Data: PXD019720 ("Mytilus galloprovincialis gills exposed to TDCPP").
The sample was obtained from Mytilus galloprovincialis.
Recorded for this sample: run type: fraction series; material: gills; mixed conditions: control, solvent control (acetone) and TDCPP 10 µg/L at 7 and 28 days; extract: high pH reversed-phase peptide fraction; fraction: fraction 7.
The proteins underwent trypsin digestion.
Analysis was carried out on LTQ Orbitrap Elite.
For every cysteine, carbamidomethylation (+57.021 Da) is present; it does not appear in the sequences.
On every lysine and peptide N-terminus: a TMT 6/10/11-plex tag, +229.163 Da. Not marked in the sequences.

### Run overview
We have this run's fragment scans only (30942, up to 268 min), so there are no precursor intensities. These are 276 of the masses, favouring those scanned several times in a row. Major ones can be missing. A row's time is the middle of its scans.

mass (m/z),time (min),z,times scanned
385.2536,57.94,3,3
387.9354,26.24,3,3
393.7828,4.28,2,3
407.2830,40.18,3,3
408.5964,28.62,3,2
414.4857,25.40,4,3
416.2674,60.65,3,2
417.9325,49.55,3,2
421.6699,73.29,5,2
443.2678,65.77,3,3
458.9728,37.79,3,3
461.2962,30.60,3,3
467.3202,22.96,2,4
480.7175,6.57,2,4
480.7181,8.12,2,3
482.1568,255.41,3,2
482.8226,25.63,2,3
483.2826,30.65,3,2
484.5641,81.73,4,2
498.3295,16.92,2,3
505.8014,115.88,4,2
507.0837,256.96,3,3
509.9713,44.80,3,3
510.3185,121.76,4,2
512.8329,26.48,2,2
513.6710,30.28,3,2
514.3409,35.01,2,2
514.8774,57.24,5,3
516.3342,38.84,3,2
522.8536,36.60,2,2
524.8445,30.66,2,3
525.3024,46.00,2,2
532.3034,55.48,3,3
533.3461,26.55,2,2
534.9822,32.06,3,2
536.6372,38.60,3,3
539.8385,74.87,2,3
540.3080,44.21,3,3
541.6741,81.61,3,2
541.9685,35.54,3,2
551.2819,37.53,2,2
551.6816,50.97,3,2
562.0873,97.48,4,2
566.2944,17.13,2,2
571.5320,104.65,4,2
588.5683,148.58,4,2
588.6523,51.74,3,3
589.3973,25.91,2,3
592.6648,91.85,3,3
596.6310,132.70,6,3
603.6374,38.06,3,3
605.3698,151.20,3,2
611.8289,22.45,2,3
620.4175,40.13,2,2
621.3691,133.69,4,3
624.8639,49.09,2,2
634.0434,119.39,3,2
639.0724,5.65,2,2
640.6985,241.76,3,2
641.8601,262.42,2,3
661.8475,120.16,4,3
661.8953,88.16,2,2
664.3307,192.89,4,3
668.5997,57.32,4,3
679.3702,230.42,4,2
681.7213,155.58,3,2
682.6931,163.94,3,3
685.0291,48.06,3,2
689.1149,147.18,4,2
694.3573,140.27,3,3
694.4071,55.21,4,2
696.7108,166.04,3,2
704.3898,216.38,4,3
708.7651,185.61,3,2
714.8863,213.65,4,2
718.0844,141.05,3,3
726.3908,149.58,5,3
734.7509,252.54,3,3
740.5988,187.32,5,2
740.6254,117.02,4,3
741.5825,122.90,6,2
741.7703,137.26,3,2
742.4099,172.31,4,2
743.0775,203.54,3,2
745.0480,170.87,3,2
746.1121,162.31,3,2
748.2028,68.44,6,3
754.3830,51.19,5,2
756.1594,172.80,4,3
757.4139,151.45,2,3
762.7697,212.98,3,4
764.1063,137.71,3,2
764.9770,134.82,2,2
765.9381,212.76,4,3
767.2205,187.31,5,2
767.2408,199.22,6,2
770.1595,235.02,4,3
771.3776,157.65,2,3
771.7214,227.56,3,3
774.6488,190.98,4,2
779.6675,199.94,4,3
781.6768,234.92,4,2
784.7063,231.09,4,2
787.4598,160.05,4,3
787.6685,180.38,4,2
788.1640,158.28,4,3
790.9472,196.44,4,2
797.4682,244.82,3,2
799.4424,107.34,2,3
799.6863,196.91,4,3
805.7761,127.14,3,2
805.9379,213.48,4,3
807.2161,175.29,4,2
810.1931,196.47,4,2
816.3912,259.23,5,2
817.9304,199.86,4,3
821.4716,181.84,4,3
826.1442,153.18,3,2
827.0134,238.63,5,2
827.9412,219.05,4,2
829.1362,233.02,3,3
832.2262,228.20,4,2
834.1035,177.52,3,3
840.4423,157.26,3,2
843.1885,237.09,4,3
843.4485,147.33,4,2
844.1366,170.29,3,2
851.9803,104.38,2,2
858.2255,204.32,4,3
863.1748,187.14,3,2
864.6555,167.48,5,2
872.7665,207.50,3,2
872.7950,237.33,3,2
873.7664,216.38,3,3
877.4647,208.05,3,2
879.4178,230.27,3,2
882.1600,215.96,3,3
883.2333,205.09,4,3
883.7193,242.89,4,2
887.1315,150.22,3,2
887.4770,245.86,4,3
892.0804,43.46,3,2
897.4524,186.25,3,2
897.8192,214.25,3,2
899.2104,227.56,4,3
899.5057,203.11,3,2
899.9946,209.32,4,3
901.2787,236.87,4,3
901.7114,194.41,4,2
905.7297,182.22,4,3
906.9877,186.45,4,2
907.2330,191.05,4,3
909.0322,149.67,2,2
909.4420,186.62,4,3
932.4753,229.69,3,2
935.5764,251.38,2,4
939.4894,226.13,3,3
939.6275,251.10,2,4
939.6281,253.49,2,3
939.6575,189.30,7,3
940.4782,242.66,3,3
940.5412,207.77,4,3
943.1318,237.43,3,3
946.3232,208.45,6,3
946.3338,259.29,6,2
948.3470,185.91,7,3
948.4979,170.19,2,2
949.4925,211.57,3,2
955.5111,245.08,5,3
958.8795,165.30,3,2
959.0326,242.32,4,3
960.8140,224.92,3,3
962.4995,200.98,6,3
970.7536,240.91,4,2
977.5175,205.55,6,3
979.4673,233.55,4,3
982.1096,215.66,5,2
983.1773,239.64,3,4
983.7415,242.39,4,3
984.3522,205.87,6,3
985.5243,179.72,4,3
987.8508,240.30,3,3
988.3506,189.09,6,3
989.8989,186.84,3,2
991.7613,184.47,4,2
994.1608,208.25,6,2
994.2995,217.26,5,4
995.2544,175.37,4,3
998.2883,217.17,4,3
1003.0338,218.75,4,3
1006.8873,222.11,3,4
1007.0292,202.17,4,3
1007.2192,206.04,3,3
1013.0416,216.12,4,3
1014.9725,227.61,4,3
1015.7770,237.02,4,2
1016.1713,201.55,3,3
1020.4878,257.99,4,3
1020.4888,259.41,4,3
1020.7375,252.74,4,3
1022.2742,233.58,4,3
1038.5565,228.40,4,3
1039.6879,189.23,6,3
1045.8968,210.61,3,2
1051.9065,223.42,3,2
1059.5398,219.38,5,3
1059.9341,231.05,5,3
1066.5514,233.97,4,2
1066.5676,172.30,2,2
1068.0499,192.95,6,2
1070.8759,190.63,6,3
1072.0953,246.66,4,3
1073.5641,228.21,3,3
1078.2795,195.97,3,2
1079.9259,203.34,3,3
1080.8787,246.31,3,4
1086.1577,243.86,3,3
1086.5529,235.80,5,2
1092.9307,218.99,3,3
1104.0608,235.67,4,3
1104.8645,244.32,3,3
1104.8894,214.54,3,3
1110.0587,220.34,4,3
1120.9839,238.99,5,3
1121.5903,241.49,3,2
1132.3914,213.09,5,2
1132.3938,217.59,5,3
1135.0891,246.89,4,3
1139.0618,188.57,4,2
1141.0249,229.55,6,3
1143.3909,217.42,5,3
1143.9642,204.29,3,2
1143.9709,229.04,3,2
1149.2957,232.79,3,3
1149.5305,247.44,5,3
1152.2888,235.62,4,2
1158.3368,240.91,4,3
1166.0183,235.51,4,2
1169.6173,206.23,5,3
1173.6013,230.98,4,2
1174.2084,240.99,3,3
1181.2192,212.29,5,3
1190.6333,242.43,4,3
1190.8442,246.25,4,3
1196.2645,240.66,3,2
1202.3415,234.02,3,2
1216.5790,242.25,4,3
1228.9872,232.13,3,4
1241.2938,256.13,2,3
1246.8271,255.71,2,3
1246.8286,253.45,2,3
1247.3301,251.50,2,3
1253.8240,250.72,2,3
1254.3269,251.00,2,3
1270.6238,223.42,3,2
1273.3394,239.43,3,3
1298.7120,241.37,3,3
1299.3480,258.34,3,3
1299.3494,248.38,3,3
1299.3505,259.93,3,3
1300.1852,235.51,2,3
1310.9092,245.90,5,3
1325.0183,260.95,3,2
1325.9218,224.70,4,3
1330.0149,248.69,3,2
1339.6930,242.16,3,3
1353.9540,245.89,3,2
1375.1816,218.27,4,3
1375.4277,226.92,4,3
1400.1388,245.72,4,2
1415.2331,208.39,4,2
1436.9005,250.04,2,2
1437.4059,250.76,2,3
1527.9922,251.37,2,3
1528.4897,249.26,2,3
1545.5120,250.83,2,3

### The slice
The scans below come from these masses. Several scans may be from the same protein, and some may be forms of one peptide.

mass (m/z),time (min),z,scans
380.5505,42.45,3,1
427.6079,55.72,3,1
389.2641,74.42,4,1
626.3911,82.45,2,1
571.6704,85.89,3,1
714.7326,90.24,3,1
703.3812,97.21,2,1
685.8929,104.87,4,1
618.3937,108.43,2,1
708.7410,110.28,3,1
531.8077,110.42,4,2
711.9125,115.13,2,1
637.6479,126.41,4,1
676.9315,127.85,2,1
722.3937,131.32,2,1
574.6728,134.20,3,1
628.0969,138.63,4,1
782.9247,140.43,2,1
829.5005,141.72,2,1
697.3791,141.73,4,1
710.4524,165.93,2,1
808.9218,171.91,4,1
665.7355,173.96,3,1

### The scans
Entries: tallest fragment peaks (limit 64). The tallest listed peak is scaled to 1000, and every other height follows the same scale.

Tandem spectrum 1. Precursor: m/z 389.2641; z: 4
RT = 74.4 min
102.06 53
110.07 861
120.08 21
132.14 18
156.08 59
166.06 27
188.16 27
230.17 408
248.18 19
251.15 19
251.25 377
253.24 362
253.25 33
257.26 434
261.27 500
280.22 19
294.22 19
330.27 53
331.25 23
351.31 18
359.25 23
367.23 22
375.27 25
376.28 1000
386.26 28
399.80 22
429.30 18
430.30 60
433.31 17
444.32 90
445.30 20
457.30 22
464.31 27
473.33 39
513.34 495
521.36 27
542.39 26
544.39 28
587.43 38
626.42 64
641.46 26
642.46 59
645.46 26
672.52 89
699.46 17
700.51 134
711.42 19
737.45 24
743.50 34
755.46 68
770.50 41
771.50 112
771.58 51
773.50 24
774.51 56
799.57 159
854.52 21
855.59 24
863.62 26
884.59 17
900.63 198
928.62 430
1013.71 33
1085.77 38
Likeliest peptide: KIVELHK - 99%
Source protein: Erythrocyte membrane protein band 4.1 (MGAL_10B051816, A0A8B6ENJ2)
Peak annotations: 376.28 = y1, 110.07 = immonium H, 513.34 = y2, 928.62 = b4, 230.17 = cleaved tag, 900.63 = a4, 799.57 = b3, 700.51 = b2, 672.52 = a2, 755.46 = y4, 626.42 = y3, 102.06 = immonium E, 771.58 = a3, 587.43 = b1, 521.36 = b5(2+), 737.45 = y4-18, 359.25 = y1-17, 854.52 = y5, 251.15 = internal LH, 294.22 = b1(2+)

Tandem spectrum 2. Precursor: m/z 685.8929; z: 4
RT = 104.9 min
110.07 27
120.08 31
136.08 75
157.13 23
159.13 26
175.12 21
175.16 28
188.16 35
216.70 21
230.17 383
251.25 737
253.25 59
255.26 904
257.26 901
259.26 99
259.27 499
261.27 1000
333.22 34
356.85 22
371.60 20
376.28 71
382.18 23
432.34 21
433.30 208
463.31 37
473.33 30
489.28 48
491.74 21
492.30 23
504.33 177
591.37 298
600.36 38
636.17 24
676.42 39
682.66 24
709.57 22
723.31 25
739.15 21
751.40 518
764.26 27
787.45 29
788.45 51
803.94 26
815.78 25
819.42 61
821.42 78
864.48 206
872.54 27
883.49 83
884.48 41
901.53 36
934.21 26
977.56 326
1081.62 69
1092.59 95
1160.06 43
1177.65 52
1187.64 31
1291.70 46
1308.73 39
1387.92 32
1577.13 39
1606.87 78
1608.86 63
Likeliest peptide: MKGSDISNKDLICSAGK - 99%
Source protein: High mobility group protein B1 (MGAL_10B052836, A0A8B6BX65)
Peak annotations: 751.40 = y5, 230.17 = cleaved tag, 591.37 = y4, 433.30 = y2, 864.48 = y6, 504.33 = y3, 1092.59 = y8, 376.28 = y1, 489.28 = b5(2+), 1291.70 = b8, 333.22 = a1

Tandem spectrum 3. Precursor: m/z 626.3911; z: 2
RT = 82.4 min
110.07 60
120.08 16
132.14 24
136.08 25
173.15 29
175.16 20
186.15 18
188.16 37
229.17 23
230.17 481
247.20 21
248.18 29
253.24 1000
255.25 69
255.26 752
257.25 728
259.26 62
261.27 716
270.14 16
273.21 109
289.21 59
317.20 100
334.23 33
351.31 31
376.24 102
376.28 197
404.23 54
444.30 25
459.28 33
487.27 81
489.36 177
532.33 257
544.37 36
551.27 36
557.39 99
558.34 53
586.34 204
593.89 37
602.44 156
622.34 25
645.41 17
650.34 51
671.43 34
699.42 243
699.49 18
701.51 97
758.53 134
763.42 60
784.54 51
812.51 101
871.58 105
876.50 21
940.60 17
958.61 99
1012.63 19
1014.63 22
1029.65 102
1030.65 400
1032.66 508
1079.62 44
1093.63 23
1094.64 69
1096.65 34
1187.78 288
Likeliest peptide: SSM[+15.9949]VIIK - 90%
Source protein: Uncharacterized protein (MGAL_10B061575, A0A8B6EA84)
Peak annotations: 230.17 = cleaved tag, 699.42 = b5-64, 586.34 = b4-64, 376.28 = y1, 489.36 = y2, 602.44 = y3, 871.58 = y6-64, 376.24 = a2, 812.51 = b6-64, 317.20 = b1, 701.51 = y4, 487.27 = b3-64, 763.42 = b5, 289.21 = a1, 404.23 = b2, 650.34 = b4, 551.27 = b3, 622.34 = a4, 876.50 = b6

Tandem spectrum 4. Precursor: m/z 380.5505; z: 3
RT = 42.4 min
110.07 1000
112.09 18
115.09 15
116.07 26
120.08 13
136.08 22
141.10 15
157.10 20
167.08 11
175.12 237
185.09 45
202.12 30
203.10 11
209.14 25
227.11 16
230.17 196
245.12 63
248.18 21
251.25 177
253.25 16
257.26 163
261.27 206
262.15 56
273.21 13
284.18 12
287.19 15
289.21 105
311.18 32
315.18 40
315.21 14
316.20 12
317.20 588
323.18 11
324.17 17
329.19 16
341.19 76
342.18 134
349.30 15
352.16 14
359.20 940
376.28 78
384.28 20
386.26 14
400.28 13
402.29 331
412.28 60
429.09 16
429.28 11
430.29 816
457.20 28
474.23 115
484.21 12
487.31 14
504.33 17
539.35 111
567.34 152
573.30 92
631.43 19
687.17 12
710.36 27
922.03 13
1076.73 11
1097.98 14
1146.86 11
Likeliest peptide: SLHVDPSR - 99%
Source protein: Neutral cholesterol ester hydrolase 1 (MGAL_10B029108, A0A8B6DVU5)
Peak annotations: 110.07 = immonium H, 359.20 = y3, 430.29 = b2, 317.20 = b1, 402.29 = a2, 175.12 = y1, 230.17 = cleaved tag, 567.34 = b3, 342.18 = y3-17, 474.23 = y4, 539.35 = a3, 289.21 = a1, 573.30 = y5, 341.19 = y3-18, 245.12 = y2-17, 412.28 = b2-18, 262.15 = y2, 185.09 = internal PS, 457.20 = y4-17, 710.36 = y6, 157.10 = internal PS-28, 112.09 = immonium R-17, 352.16 = internal HVD, 284.18 = b3(2+), 167.08 = internal PS-18

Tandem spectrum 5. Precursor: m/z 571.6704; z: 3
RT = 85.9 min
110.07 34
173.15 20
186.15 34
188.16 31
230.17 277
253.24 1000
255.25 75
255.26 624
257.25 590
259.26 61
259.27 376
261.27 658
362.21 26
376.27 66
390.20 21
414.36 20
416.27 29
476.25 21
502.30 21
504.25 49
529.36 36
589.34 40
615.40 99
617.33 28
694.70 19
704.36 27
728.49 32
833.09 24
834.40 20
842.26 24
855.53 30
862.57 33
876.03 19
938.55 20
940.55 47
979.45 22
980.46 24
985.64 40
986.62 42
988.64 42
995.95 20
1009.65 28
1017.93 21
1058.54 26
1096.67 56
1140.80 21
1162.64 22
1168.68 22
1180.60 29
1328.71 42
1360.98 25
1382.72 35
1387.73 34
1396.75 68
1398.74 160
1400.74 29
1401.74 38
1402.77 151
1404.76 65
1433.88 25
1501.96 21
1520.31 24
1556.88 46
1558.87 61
Likeliest peptide: CNISFEKK - 90%
Source protein: Uncharacterized protein (MGAL_10B061575, A0A8B6EA84)
Peak annotations: 230.17 = cleaved tag, 376.27 = y1, 1096.67 = y5, 504.25 = b2, 589.34 = a3, 862.57 = y3, 1009.65 = y4, 617.33 = b3, 704.36 = b4, 362.21 = a1, 980.46 = b6, 390.20 = b1, 476.25 = a2, 834.40 = b5-17

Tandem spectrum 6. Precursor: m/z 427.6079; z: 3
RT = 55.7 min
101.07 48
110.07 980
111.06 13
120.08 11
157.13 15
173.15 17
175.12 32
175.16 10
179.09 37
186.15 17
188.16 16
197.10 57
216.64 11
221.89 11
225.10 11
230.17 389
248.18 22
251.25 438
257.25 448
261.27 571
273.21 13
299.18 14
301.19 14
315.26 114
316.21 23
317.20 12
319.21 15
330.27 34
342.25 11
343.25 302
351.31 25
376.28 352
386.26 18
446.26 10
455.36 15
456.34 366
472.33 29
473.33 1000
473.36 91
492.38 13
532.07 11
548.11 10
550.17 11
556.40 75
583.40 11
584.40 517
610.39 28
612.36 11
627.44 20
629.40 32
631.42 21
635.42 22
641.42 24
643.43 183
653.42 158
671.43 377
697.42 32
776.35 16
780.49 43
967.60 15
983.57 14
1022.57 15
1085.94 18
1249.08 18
Likeliest peptide: ILQSHPK - 99%
Source protein: AP-3 complex subunit delta (MGAL_10B013723, A0A8B6GT04)
Peak annotations: 473.33 = y2, 110.07 = immonium H, 584.40 = b3, 230.17 = cleaved tag, 671.43 = b4, 456.34 = b2, 376.28 = y1, 343.25 = b1, 643.43 = a4, 653.42 = b4-18, 315.26 = a1, 556.40 = a3, 197.10 = internal SH-28, 101.07 = immonium Q, 697.42 = y4, 610.39 = y3, 225.10 = internal SH

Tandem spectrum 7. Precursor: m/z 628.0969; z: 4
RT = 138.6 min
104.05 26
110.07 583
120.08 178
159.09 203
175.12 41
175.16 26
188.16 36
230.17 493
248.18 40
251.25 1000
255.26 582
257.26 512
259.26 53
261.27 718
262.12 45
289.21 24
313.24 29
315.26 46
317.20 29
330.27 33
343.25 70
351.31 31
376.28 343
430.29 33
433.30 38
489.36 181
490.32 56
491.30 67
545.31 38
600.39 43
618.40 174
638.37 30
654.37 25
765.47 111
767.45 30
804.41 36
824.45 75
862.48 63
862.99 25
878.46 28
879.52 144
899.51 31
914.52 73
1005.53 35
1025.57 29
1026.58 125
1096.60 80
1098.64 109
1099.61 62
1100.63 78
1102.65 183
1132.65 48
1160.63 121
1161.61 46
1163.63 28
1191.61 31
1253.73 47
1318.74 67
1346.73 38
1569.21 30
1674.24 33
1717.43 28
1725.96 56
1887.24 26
Likeliest peptide: QMKDQAWHFNFEIK - 99%
Source protein: Erythrocyte membrane protein band 4.1 (MGAL_10B051816, A0A8B6ENJ2)
Peak annotations: 110.07 = immonium H, 230.17 = cleaved tag, 376.28 = y1, 159.09 = immonium W, 489.36 = y2, 120.08 = immonium F, 618.40 = y3, 879.52 = y5, 1026.58 = y6, 765.47 = y4, 1318.74 = a7, 862.48 = y5-17, 600.39 = y3-18, 1346.73 = b7, 545.31 = b5(2+), 1163.63 = y7, 104.05 = immonium M

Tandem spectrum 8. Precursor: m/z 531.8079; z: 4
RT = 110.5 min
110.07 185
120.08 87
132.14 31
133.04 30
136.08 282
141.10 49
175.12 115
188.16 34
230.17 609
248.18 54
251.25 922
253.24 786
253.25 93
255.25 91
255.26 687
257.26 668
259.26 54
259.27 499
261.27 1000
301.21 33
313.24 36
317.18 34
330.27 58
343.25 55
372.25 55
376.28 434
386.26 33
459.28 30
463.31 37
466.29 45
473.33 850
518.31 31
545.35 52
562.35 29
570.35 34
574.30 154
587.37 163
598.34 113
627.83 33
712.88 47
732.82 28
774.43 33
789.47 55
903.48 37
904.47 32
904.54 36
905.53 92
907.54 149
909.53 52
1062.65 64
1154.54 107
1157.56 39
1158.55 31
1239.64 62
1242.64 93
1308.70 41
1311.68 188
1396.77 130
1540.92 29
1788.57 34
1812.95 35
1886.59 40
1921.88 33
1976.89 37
Likeliest peptide: AASDKYCGLLNPK - 99%
Source protein: Zonadhesin (MGAL_10B036615, A0A8B6D481)
Peak annotations: 473.33 = y2, 230.17 = cleaved tag, 376.28 = y1, 136.08 = immonium Y, 1311.68 = b8, 587.37 = y3, 574.30 = b4, 372.25 = b2, 712.88 = b9(2+), 466.29 = b5(2+), 570.35 = y3-17, 627.83 = b7(2+), 301.21 = b1, 459.28 = b3, 133.04 = immonium C(cam)

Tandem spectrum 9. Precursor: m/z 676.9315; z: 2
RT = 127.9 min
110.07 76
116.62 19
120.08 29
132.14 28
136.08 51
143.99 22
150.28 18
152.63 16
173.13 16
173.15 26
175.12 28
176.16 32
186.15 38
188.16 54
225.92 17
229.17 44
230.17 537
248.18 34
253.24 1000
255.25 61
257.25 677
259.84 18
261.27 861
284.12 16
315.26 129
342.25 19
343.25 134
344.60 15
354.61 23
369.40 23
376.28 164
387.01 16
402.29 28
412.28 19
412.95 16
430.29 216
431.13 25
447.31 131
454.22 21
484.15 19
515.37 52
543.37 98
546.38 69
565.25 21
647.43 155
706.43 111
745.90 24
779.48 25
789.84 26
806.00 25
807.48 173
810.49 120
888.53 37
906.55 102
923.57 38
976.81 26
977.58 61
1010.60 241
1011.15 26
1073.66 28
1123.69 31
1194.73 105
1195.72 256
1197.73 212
Likeliest peptide: ISIYTVAK - 99%
Source protein: Zonadhesin (MGAL_10B036615, A0A8B6D481)
Peak annotations: 230.17 = cleaved tag, 1010.60 = y7, 430.29 = b2, 807.48 = b5, 376.28 = y1, 647.43 = y4, 343.25 = b1, 447.31 = y2, 315.26 = a1, 810.49 = y5, 706.43 = b4, 906.55 = b6, 543.37 = b3, 546.38 = y3, 977.58 = b7, 515.37 = a3, 136.08 = immonium Y, 923.57 = y6, 888.53 = b6-18, 402.29 = a2, 779.48 = a5, 412.28 = b2-18

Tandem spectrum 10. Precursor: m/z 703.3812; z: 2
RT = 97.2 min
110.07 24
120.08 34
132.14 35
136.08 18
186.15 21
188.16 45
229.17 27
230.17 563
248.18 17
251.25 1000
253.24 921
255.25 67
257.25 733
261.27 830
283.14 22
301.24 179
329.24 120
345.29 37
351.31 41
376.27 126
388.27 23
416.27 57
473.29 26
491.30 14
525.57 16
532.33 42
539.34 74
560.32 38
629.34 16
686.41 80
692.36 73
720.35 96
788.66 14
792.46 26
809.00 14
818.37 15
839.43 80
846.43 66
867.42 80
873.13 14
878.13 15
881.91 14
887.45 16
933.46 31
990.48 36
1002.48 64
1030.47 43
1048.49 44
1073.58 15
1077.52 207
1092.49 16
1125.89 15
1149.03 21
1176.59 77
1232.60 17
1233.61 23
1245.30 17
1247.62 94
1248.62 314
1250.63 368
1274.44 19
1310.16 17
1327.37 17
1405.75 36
Likeliest peptide: VSGSCFYK - 99%
Source protein: Zonadhesin (MGAL_10B036615, A0A8B6D481)
Peak annotations: 230.17 = cleaved tag, 1077.52 = y7, 301.24 = a1, 376.27 = y1, 329.24 = b1, 720.35 = b5, 867.42 = b6, 839.43 = a6, 686.41 = y3, 539.34 = y2, 692.36 = a5, 846.43 = y4, 1002.48 = a7, 416.27 = b2, 1030.47 = b7, 532.33 = a4, 560.32 = b4, 990.48 = y6, 1405.75 = prec, 120.08 = immonium F, 933.46 = y5, 473.29 = b3, 388.27 = a2, 136.08 = immonium Y

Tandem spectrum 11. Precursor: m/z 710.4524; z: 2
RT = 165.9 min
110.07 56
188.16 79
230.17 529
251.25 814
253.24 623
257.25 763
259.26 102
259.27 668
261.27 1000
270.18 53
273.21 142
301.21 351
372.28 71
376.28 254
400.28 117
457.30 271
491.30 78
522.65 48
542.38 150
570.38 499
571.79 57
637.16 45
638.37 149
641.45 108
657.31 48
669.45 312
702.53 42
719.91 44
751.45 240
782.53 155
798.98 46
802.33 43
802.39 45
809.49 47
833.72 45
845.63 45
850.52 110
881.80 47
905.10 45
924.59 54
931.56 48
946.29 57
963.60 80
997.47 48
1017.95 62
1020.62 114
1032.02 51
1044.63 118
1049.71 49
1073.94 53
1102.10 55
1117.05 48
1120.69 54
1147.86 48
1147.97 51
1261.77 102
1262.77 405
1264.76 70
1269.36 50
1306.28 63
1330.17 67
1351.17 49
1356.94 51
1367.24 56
Likeliest peptide: AVGLVLFDK - 99%
Source protein: Erythrocyte membrane protein band 4.1 (MGAL_10B051816, A0A8B6ENJ2)
Peak annotations: 230.17 = cleaved tag, 570.38 = b4, 301.21 = b1, 669.45 = b5, 457.30 = b3, 376.28 = y1, 751.45 = y4, 782.53 = b6, 542.38 = a4, 638.37 = y3, 273.21 = a1, 1044.63 = b8, 400.28 = b2, 1020.62 = y7, 850.52 = y5, 641.45 = a5, 963.60 = y6, 491.30 = y2, 372.28 = a2, 270.18 = internal VGL

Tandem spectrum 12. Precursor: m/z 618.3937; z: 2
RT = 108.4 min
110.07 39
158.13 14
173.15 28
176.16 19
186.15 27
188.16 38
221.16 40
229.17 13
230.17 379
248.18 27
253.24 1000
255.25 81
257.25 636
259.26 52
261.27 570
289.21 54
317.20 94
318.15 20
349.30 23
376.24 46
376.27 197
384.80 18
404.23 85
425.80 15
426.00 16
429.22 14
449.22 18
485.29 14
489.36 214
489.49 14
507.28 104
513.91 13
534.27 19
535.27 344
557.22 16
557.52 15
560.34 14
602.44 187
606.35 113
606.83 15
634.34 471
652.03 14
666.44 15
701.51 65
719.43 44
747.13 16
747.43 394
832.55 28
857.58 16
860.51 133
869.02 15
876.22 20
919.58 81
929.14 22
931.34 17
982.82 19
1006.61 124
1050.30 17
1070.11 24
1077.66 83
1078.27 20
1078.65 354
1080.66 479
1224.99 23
Against scan 3, the neutral mass is about 15.99 Da lighter. Recurring here: scan 3's b1, b2, y1, y2, y3 and y4. Shifted by that mass: scan 3's b3 to 535.27, b4 to 634.34, b5 to 747.43, b6 to 860.51.
Likeliest peptide: SSMVIIK - 99%
Source protein: Uncharacterized protein (MGAL_10B061575, A0A8B6EA84)
Peak annotations: 634.34 = b4, 747.43 = b5, 230.17 = cleaved tag, 535.27 = b3, 489.36 = y2, 376.27 = y1, 602.44 = y3, 860.51 = b6, 606.35 = a4, 507.28 = a3, 317.20 = b1, 404.23 = b2, 919.58 = y6, 701.51 = y4, 289.21 = a1, 376.24 = a2, 719.43 = a5, 832.55 = y5, 318.15 = internal SMV

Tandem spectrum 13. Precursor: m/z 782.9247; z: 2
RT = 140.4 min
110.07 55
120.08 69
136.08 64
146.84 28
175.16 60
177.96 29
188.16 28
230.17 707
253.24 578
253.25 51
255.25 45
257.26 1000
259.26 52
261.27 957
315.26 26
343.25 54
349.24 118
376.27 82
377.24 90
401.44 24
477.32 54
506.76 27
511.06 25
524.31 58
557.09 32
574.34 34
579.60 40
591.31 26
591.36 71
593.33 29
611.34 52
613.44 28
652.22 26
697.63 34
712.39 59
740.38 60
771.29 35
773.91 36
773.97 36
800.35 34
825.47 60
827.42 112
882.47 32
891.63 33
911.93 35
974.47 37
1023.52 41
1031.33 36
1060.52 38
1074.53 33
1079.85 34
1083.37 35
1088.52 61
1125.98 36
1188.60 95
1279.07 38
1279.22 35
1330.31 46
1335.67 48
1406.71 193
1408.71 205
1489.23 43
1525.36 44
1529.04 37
Likeliest peptide: FFSESFNTK - 99%
Source protein: Uncharacterized protein (MGAL_10B058394, A0A8B6H1T0)
Peak annotations: 230.17 = cleaved tag, 349.24 = a1, 827.42 = b5, 1188.60 = y8, 377.24 = b1, 376.27 = y1, 591.36 = y3, 120.08 = immonium F, 1088.52 = b7, 825.47 = y5, 740.38 = b4, 712.39 = a4, 524.31 = b2, 477.32 = y2, 611.34 = b3, 1023.52 = y7-18, 1060.52 = a7, 974.47 = b6, 773.91 = prec-18(2+), 574.34 = y3-17, 593.33 = b3-18

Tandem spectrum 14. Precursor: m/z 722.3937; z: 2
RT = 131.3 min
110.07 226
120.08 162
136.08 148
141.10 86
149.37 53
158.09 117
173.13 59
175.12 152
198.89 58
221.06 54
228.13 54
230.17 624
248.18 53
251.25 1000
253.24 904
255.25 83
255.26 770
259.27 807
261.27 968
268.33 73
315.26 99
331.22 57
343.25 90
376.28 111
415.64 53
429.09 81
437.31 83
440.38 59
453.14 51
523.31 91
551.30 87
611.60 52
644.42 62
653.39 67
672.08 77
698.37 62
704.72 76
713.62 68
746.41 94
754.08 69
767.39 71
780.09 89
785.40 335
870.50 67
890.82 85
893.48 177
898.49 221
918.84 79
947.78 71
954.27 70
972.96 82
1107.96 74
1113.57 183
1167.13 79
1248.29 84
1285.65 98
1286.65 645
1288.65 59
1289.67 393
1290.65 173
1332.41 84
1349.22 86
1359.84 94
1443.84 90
Likeliest peptide: TGYFSIINSGR - 90%
Source protein: Zonadhesin (MGAL_10B036615, A0A8B6D481)
Peak annotations: 230.17 = cleaved tag, 785.40 = b5, 898.49 = b6, 1113.57 = y10, 893.48 = y8, 120.08 = immonium F, 175.12 = y1, 136.08 = immonium Y, 158.09 = y1-17, 746.41 = y7, 523.31 = a3, 551.30 = b3, 767.39 = b5-18, 870.50 = a6, 698.37 = b4, 331.22 = b1

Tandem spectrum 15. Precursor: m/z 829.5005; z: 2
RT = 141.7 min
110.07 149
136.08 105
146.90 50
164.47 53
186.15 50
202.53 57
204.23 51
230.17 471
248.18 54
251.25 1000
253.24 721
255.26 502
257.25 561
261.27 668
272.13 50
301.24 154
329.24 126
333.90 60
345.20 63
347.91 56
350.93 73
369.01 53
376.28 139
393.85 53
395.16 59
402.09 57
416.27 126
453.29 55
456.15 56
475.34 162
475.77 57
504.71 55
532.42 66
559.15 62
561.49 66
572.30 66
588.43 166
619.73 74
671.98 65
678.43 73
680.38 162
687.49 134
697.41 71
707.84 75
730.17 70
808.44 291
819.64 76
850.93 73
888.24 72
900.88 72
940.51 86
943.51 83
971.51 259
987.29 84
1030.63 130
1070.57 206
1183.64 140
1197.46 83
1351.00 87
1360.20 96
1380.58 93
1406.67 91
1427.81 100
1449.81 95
Likeliest peptide: VSYTQYVLVK - 99%
Source protein: Zonadhesin (MGAL_10B036615, A0A8B6D481)
Peak annotations: 230.17 = cleaved tag, 808.44 = b5, 971.51 = b6, 1070.57 = b7, 588.43 = y3, 680.38 = b4, 475.34 = y2, 301.24 = a1, 1183.64 = b8, 376.28 = y1, 687.49 = y4, 329.24 = b1, 416.27 = b2, 136.08 = immonium Y, 943.51 = a6

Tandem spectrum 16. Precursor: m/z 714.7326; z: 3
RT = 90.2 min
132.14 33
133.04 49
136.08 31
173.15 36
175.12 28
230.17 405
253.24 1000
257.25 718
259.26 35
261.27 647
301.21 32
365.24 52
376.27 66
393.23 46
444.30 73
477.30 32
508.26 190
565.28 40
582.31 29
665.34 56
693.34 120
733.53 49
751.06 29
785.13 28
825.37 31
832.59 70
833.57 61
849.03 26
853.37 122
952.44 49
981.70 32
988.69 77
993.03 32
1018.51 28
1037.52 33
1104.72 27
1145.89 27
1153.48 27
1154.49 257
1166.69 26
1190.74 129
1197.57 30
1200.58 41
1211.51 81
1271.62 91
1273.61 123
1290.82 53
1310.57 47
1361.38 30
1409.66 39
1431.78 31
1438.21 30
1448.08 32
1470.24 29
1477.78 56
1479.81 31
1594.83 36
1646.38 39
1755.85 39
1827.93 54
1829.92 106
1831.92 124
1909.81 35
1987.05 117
Likeliest peptide: YDGQCVSDGVVKK - 99%
Source protein: Uncharacterized protein (MGAL_10B061575, A0A8B6EA84)
Peak annotations: 230.17 = cleaved tag, 1154.49 = b8, 508.26 = b2, 1190.74 = y7, 853.37 = b5, 693.34 = b4, 1211.51 = b9, 988.69 = y5, 832.59 = y3, 376.27 = y1, 665.34 = a4, 365.24 = a1, 733.53 = y2, 952.44 = b6, 133.04 = immonium C(cam), 1310.57 = b10, 393.23 = b1, 565.28 = b3, 1409.66 = b11, 825.37 = a5, 136.08 = immonium Y

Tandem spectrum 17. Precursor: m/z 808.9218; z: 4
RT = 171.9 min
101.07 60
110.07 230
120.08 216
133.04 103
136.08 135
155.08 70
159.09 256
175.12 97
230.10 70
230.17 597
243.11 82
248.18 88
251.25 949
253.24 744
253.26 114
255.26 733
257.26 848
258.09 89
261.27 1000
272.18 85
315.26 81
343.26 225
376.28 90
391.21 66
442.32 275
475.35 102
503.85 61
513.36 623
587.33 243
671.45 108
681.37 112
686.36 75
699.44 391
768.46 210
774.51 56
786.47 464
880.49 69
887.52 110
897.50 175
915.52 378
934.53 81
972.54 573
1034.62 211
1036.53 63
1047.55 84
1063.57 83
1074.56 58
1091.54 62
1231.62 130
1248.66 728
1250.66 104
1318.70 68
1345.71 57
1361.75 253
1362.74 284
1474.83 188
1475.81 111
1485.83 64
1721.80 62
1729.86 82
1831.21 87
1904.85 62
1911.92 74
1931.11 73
Likeliest peptide: IVAWSEGPCTNQWLIGQEECLKR - 99%
Source protein: N-acetyl-D-glucosamine kinase (MGAL_10B071973, A0A8B6CSN9)
Peak annotations: 1248.66 = y8, 513.36 = b3, 230.17 = cleaved tag, 972.54 = b7, 786.47 = b5, 699.44 = b4, 915.52 = b6, 442.32 = b2, 159.09 = immonium W, 1361.75 = y9, 343.26 = b1, 768.46 = b5-18, 1474.83 = y10, 897.50 = b6-18, 1231.62 = y8-17, 681.37 = y9(2+), 887.52 = a6, 671.45 = a4, 133.04 = immonium C(cam), 175.12 = y1, 1063.57 = y6, 934.53 = y5, 315.26 = a1, 101.07 = immonium Q

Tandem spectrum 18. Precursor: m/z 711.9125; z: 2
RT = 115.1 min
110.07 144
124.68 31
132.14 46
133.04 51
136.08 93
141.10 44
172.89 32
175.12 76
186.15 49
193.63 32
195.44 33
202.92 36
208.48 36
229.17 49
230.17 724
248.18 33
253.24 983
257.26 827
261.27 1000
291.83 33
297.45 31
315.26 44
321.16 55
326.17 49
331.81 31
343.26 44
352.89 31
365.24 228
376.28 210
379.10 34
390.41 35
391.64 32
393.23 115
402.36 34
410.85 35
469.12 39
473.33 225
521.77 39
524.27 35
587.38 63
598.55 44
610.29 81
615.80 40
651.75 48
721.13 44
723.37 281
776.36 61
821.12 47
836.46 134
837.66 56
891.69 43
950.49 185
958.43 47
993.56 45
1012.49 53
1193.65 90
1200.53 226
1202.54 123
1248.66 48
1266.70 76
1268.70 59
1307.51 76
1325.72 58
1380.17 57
Against scan 8, the neutral mass is about 701.39 Da lighter. Recurring here: scan 8's y1, y2 and y3. Moved by the same mass: scan 8's b8 to 610.29 (b3 here).
Likeliest peptide: YCGLLNPK - 99%
Source protein: Zonadhesin (MGAL_10B036615, A0A8B6D481)
Peak annotations: 230.17 = cleaved tag, 723.37 = b4, 365.24 = a1, 473.33 = y2, 376.28 = y1, 950.49 = b6, 836.46 = b5, 393.23 = b1, 136.08 = immonium Y, 610.29 = b3, 587.38 = y3, 133.04 = immonium C(cam)

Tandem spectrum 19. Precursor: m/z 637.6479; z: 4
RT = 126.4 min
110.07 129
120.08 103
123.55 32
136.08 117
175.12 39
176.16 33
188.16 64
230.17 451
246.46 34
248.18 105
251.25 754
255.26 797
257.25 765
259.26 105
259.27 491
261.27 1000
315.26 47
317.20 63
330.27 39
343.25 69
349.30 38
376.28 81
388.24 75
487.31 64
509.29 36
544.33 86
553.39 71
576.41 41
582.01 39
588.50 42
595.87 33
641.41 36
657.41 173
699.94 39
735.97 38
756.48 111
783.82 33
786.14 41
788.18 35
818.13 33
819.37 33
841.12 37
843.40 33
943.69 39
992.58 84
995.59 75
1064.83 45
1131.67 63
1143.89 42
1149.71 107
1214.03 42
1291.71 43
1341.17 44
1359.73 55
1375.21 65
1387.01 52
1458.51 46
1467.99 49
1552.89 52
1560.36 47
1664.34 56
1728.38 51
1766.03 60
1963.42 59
Likeliest peptide: SAVGIVIGKN[+0.9840]GDMIKK - 75% or something unlisted - 25%
Source protein: Far upstream element-binding protein (MGAL_10B027877, A0A8B6FWW3), if the peptide is right
Peak annotations: 230.17 = cleaved tag, 657.41 = b5, 756.48 = b6, 1149.71 = y6, 544.33 = b4, 376.28 = y1, 388.24 = b2, 487.31 = b3, 317.20 = b1, 699.94 = b10(2+)

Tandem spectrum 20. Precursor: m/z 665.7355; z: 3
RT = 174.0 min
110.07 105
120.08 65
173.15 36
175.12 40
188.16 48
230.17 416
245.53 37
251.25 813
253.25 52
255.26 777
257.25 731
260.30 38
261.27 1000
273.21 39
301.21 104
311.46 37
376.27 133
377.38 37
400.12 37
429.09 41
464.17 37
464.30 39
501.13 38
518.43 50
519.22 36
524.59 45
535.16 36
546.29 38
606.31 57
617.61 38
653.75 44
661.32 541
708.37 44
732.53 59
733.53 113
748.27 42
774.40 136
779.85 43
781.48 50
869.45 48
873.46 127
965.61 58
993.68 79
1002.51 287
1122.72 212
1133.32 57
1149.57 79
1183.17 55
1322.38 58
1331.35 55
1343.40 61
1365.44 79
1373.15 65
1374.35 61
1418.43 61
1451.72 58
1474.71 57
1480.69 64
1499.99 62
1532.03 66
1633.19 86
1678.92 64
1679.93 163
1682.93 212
Likeliest peptide: AMNDLVEFLKK - 99%
Source protein: Neutral cholesterol ester hydrolase 1 (MGAL_10B029108, A0A8B6DVU5)
Peak annotations: 661.32 = b4, 230.17 = cleaved tag, 1002.51 = b7, 1122.72 = y5, 774.40 = b5, 376.27 = y1, 873.46 = b6, 733.53 = y2, 301.21 = b1, 993.68 = y4, 1149.57 = b8, 120.08 = immonium F, 273.21 = a1, 546.29 = b3

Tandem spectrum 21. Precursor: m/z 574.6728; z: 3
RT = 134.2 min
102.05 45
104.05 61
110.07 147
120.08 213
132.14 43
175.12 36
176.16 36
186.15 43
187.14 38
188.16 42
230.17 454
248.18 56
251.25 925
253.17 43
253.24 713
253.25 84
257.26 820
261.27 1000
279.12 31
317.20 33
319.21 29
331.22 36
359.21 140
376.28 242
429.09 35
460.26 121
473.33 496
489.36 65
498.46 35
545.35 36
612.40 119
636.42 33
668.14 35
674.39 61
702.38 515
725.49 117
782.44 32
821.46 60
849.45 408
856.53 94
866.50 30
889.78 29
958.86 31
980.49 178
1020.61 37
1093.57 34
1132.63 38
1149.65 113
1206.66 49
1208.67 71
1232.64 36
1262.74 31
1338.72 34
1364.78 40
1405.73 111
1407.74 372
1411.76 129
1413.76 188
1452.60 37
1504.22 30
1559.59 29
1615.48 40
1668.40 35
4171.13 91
Likeliest peptide: ETLEFMLRPK - 99%
Source protein: AP-3 complex subunit delta (MGAL_10B013723, A0A8B6GT04)
Peak annotations: 702.38 = b4, 473.33 = y2, 230.17 = cleaved tag, 849.45 = b5, 376.28 = y1, 120.08 = immonium F, 980.49 = b6, 359.21 = b1, 460.26 = b2, 612.40 = y3-17, 725.49 = y4-17, 1149.65 = y7, 856.53 = y5-17, 104.05 = immonium M, 674.39 = a4, 821.46 = a5, 102.05 = immonium E, 1132.63 = y7-17, 1020.61 = y6, 331.22 = a1, 1232.64 = b8-17, 545.35 = a3, 1093.57 = b7, 1262.74 = y8

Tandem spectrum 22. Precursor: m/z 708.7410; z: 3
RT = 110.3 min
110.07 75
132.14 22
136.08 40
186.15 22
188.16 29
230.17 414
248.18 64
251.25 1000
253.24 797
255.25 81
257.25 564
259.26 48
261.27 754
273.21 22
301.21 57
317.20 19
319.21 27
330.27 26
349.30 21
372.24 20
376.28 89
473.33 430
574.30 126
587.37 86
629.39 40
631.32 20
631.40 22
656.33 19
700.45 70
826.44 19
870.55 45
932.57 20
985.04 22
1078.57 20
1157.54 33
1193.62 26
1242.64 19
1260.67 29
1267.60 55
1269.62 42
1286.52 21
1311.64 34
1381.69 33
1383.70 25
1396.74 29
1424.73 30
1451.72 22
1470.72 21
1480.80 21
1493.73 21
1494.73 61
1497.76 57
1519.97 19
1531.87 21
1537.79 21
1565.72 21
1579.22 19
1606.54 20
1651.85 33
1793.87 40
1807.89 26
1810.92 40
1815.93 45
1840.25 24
The same neutral mass as scan 8, at another charge and at about the same time. Shared peaks include that scan's b1, b2, b4, y1, y2 and y3.
Likeliest peptide: AASDKYCGLLNPK - 99%
Source protein: Zonadhesin (MGAL_10B036615, A0A8B6D481)
Peak annotations: 473.33 = y2, 230.17 = cleaved tag, 574.30 = b4, 376.28 = y1, 587.37 = y3, 700.45 = y4, 301.21 = b1, 136.08 = immonium Y, 273.21 = a1, 372.24 = b2, 826.44 = b11(2+), 656.33 = b8(2+)

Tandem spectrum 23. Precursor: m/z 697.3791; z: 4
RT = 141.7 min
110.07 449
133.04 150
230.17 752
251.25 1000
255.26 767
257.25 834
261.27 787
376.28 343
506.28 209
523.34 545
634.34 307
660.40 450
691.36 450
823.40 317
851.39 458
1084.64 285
Likeliest peptide: EFQGCPFYSKPDVIHFK - 99%
Source protein: Uncharacterized protein (MGAL_10B026522, A0A8B6EF87)
Peak annotations: 230.17 = cleaved tag, 523.34 = y2, 851.39 = b5, 660.40 = y3, 691.36 = b4, 110.07 = immonium H, 376.28 = y1, 823.40 = a5, 634.34 = b3, 1084.64 = y7, 506.28 = b2, 133.04 = immonium C(cam)

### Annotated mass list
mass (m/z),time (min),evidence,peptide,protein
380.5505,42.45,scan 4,SLHVDPSR,Neutral cholesterol ester hydrolase 1 (A0A8B6DVU5)
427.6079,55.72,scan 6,ILQSHPK,AP-3 complex subunit delta (A0A8B6GT04)
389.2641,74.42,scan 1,KIVELHK,Erythrocyte membrane protein band 4.1 (A0A8B6ENJ2)
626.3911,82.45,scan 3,SSM[+15.9949]VIIK,Uncharacterized protein (A0A8B6EA84)
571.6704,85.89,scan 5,CNISFEKK,Uncharacterized protein (A0A8B6EA84)
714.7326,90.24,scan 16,YDGQCVSDGVVKK,Uncharacterized protein (A0A8B6EA84)
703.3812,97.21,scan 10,VSGSCFYK,Zonadhesin (A0A8B6D481)
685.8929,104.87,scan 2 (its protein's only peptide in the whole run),MKGSDISNKDLICSAGK,High mobility group protein B1 (A0A8B6BX65) (rests on one peptide)
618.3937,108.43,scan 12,SSMVIIK,Uncharacterized protein (A0A8B6EA84)
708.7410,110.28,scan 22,AASDKYCGLLNPK,Zonadhesin (A0A8B6D481)
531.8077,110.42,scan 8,AASDKYCGLLNPK,Zonadhesin (A0A8B6D481)
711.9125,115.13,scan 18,YCGLLNPK,Zonadhesin (A0A8B6D481)
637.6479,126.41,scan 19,SAVGIVIGKN[+0.9840]GDMIKK (uncertain),"Far upstream element-binding protein (A0A8B6FWW3), if the peptide is right"
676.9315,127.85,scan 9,ISIYTVAK,Zonadhesin (A0A8B6D481)
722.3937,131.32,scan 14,TGYFSIINSGR,Zonadhesin (A0A8B6D481)
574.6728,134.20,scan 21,ETLEFMLRPK,AP-3 complex subunit delta (A0A8B6GT04)
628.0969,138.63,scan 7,QMKDQAWHFNFEIK,Erythrocyte membrane protein band 4.1 (A0A8B6ENJ2)
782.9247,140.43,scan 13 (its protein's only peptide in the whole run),FFSESFNTK,Uncharacterized protein (A0A8B6H1T0) (rests on one peptide)
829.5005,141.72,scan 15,VSYTQYVLVK,Zonadhesin (A0A8B6D481)
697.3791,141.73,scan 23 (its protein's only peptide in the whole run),EFQGCPFYSKPDVIHFK,Uncharacterized protein (A0A8B6EF87) (rests on one peptide)
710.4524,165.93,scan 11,AVGLVLFDK,Erythrocyte membrane protein band 4.1 (A0A8B6ENJ2)
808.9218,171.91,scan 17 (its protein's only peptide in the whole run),IVAWSEGPCTNQWLIGQEECLKR,N-acetyl-D-glucosamine kinase (A0A8B6CSN9) (rests on one peptide)
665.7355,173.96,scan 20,AMNDLVEFLKK,Neutral cholesterol ester hydrolase 1 (A0A8B6DVU5)

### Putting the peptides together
- Scans 1, 7 and 11: 3 peptides of Erythrocyte membrane protein band 4.1 (MGAL_10B051816, A0A8B6ENJ2). These scans cover residues 43-51, 88-101 and 182-188 of its 659 residues.
- Scans 3, 5, 12 and 16: 3 peptides of Uncharacterized protein (MGAL_10B061575, A0A8B6EA84). These scans cover residues 71-83, 108-114 and 296-303 of its 314 residues.
- Scans 4 and 20: 2 peptides of Neutral cholesterol ester hydrolase 1 (MGAL_10B029108, A0A8B6DVU5). These scans cover residues 216-223 and 434-444 of its 446 residues.
- Scans 6 and 21: 2 peptides of AP-3 complex subunit delta (MGAL_10B013723, A0A8B6GT04). These scans cover residues 330-336 and 501-510 of its 1240 residues.
- Scans 8, 9, 10, 14, 15, 18 and 22: 6 peptides of Zonadhesin (MGAL_10B036615, A0A8B6D481). These scans cover residues 321-328, 768-778, 1277-1286, 1422-1434 and 2410-2417 of its 2485 residues.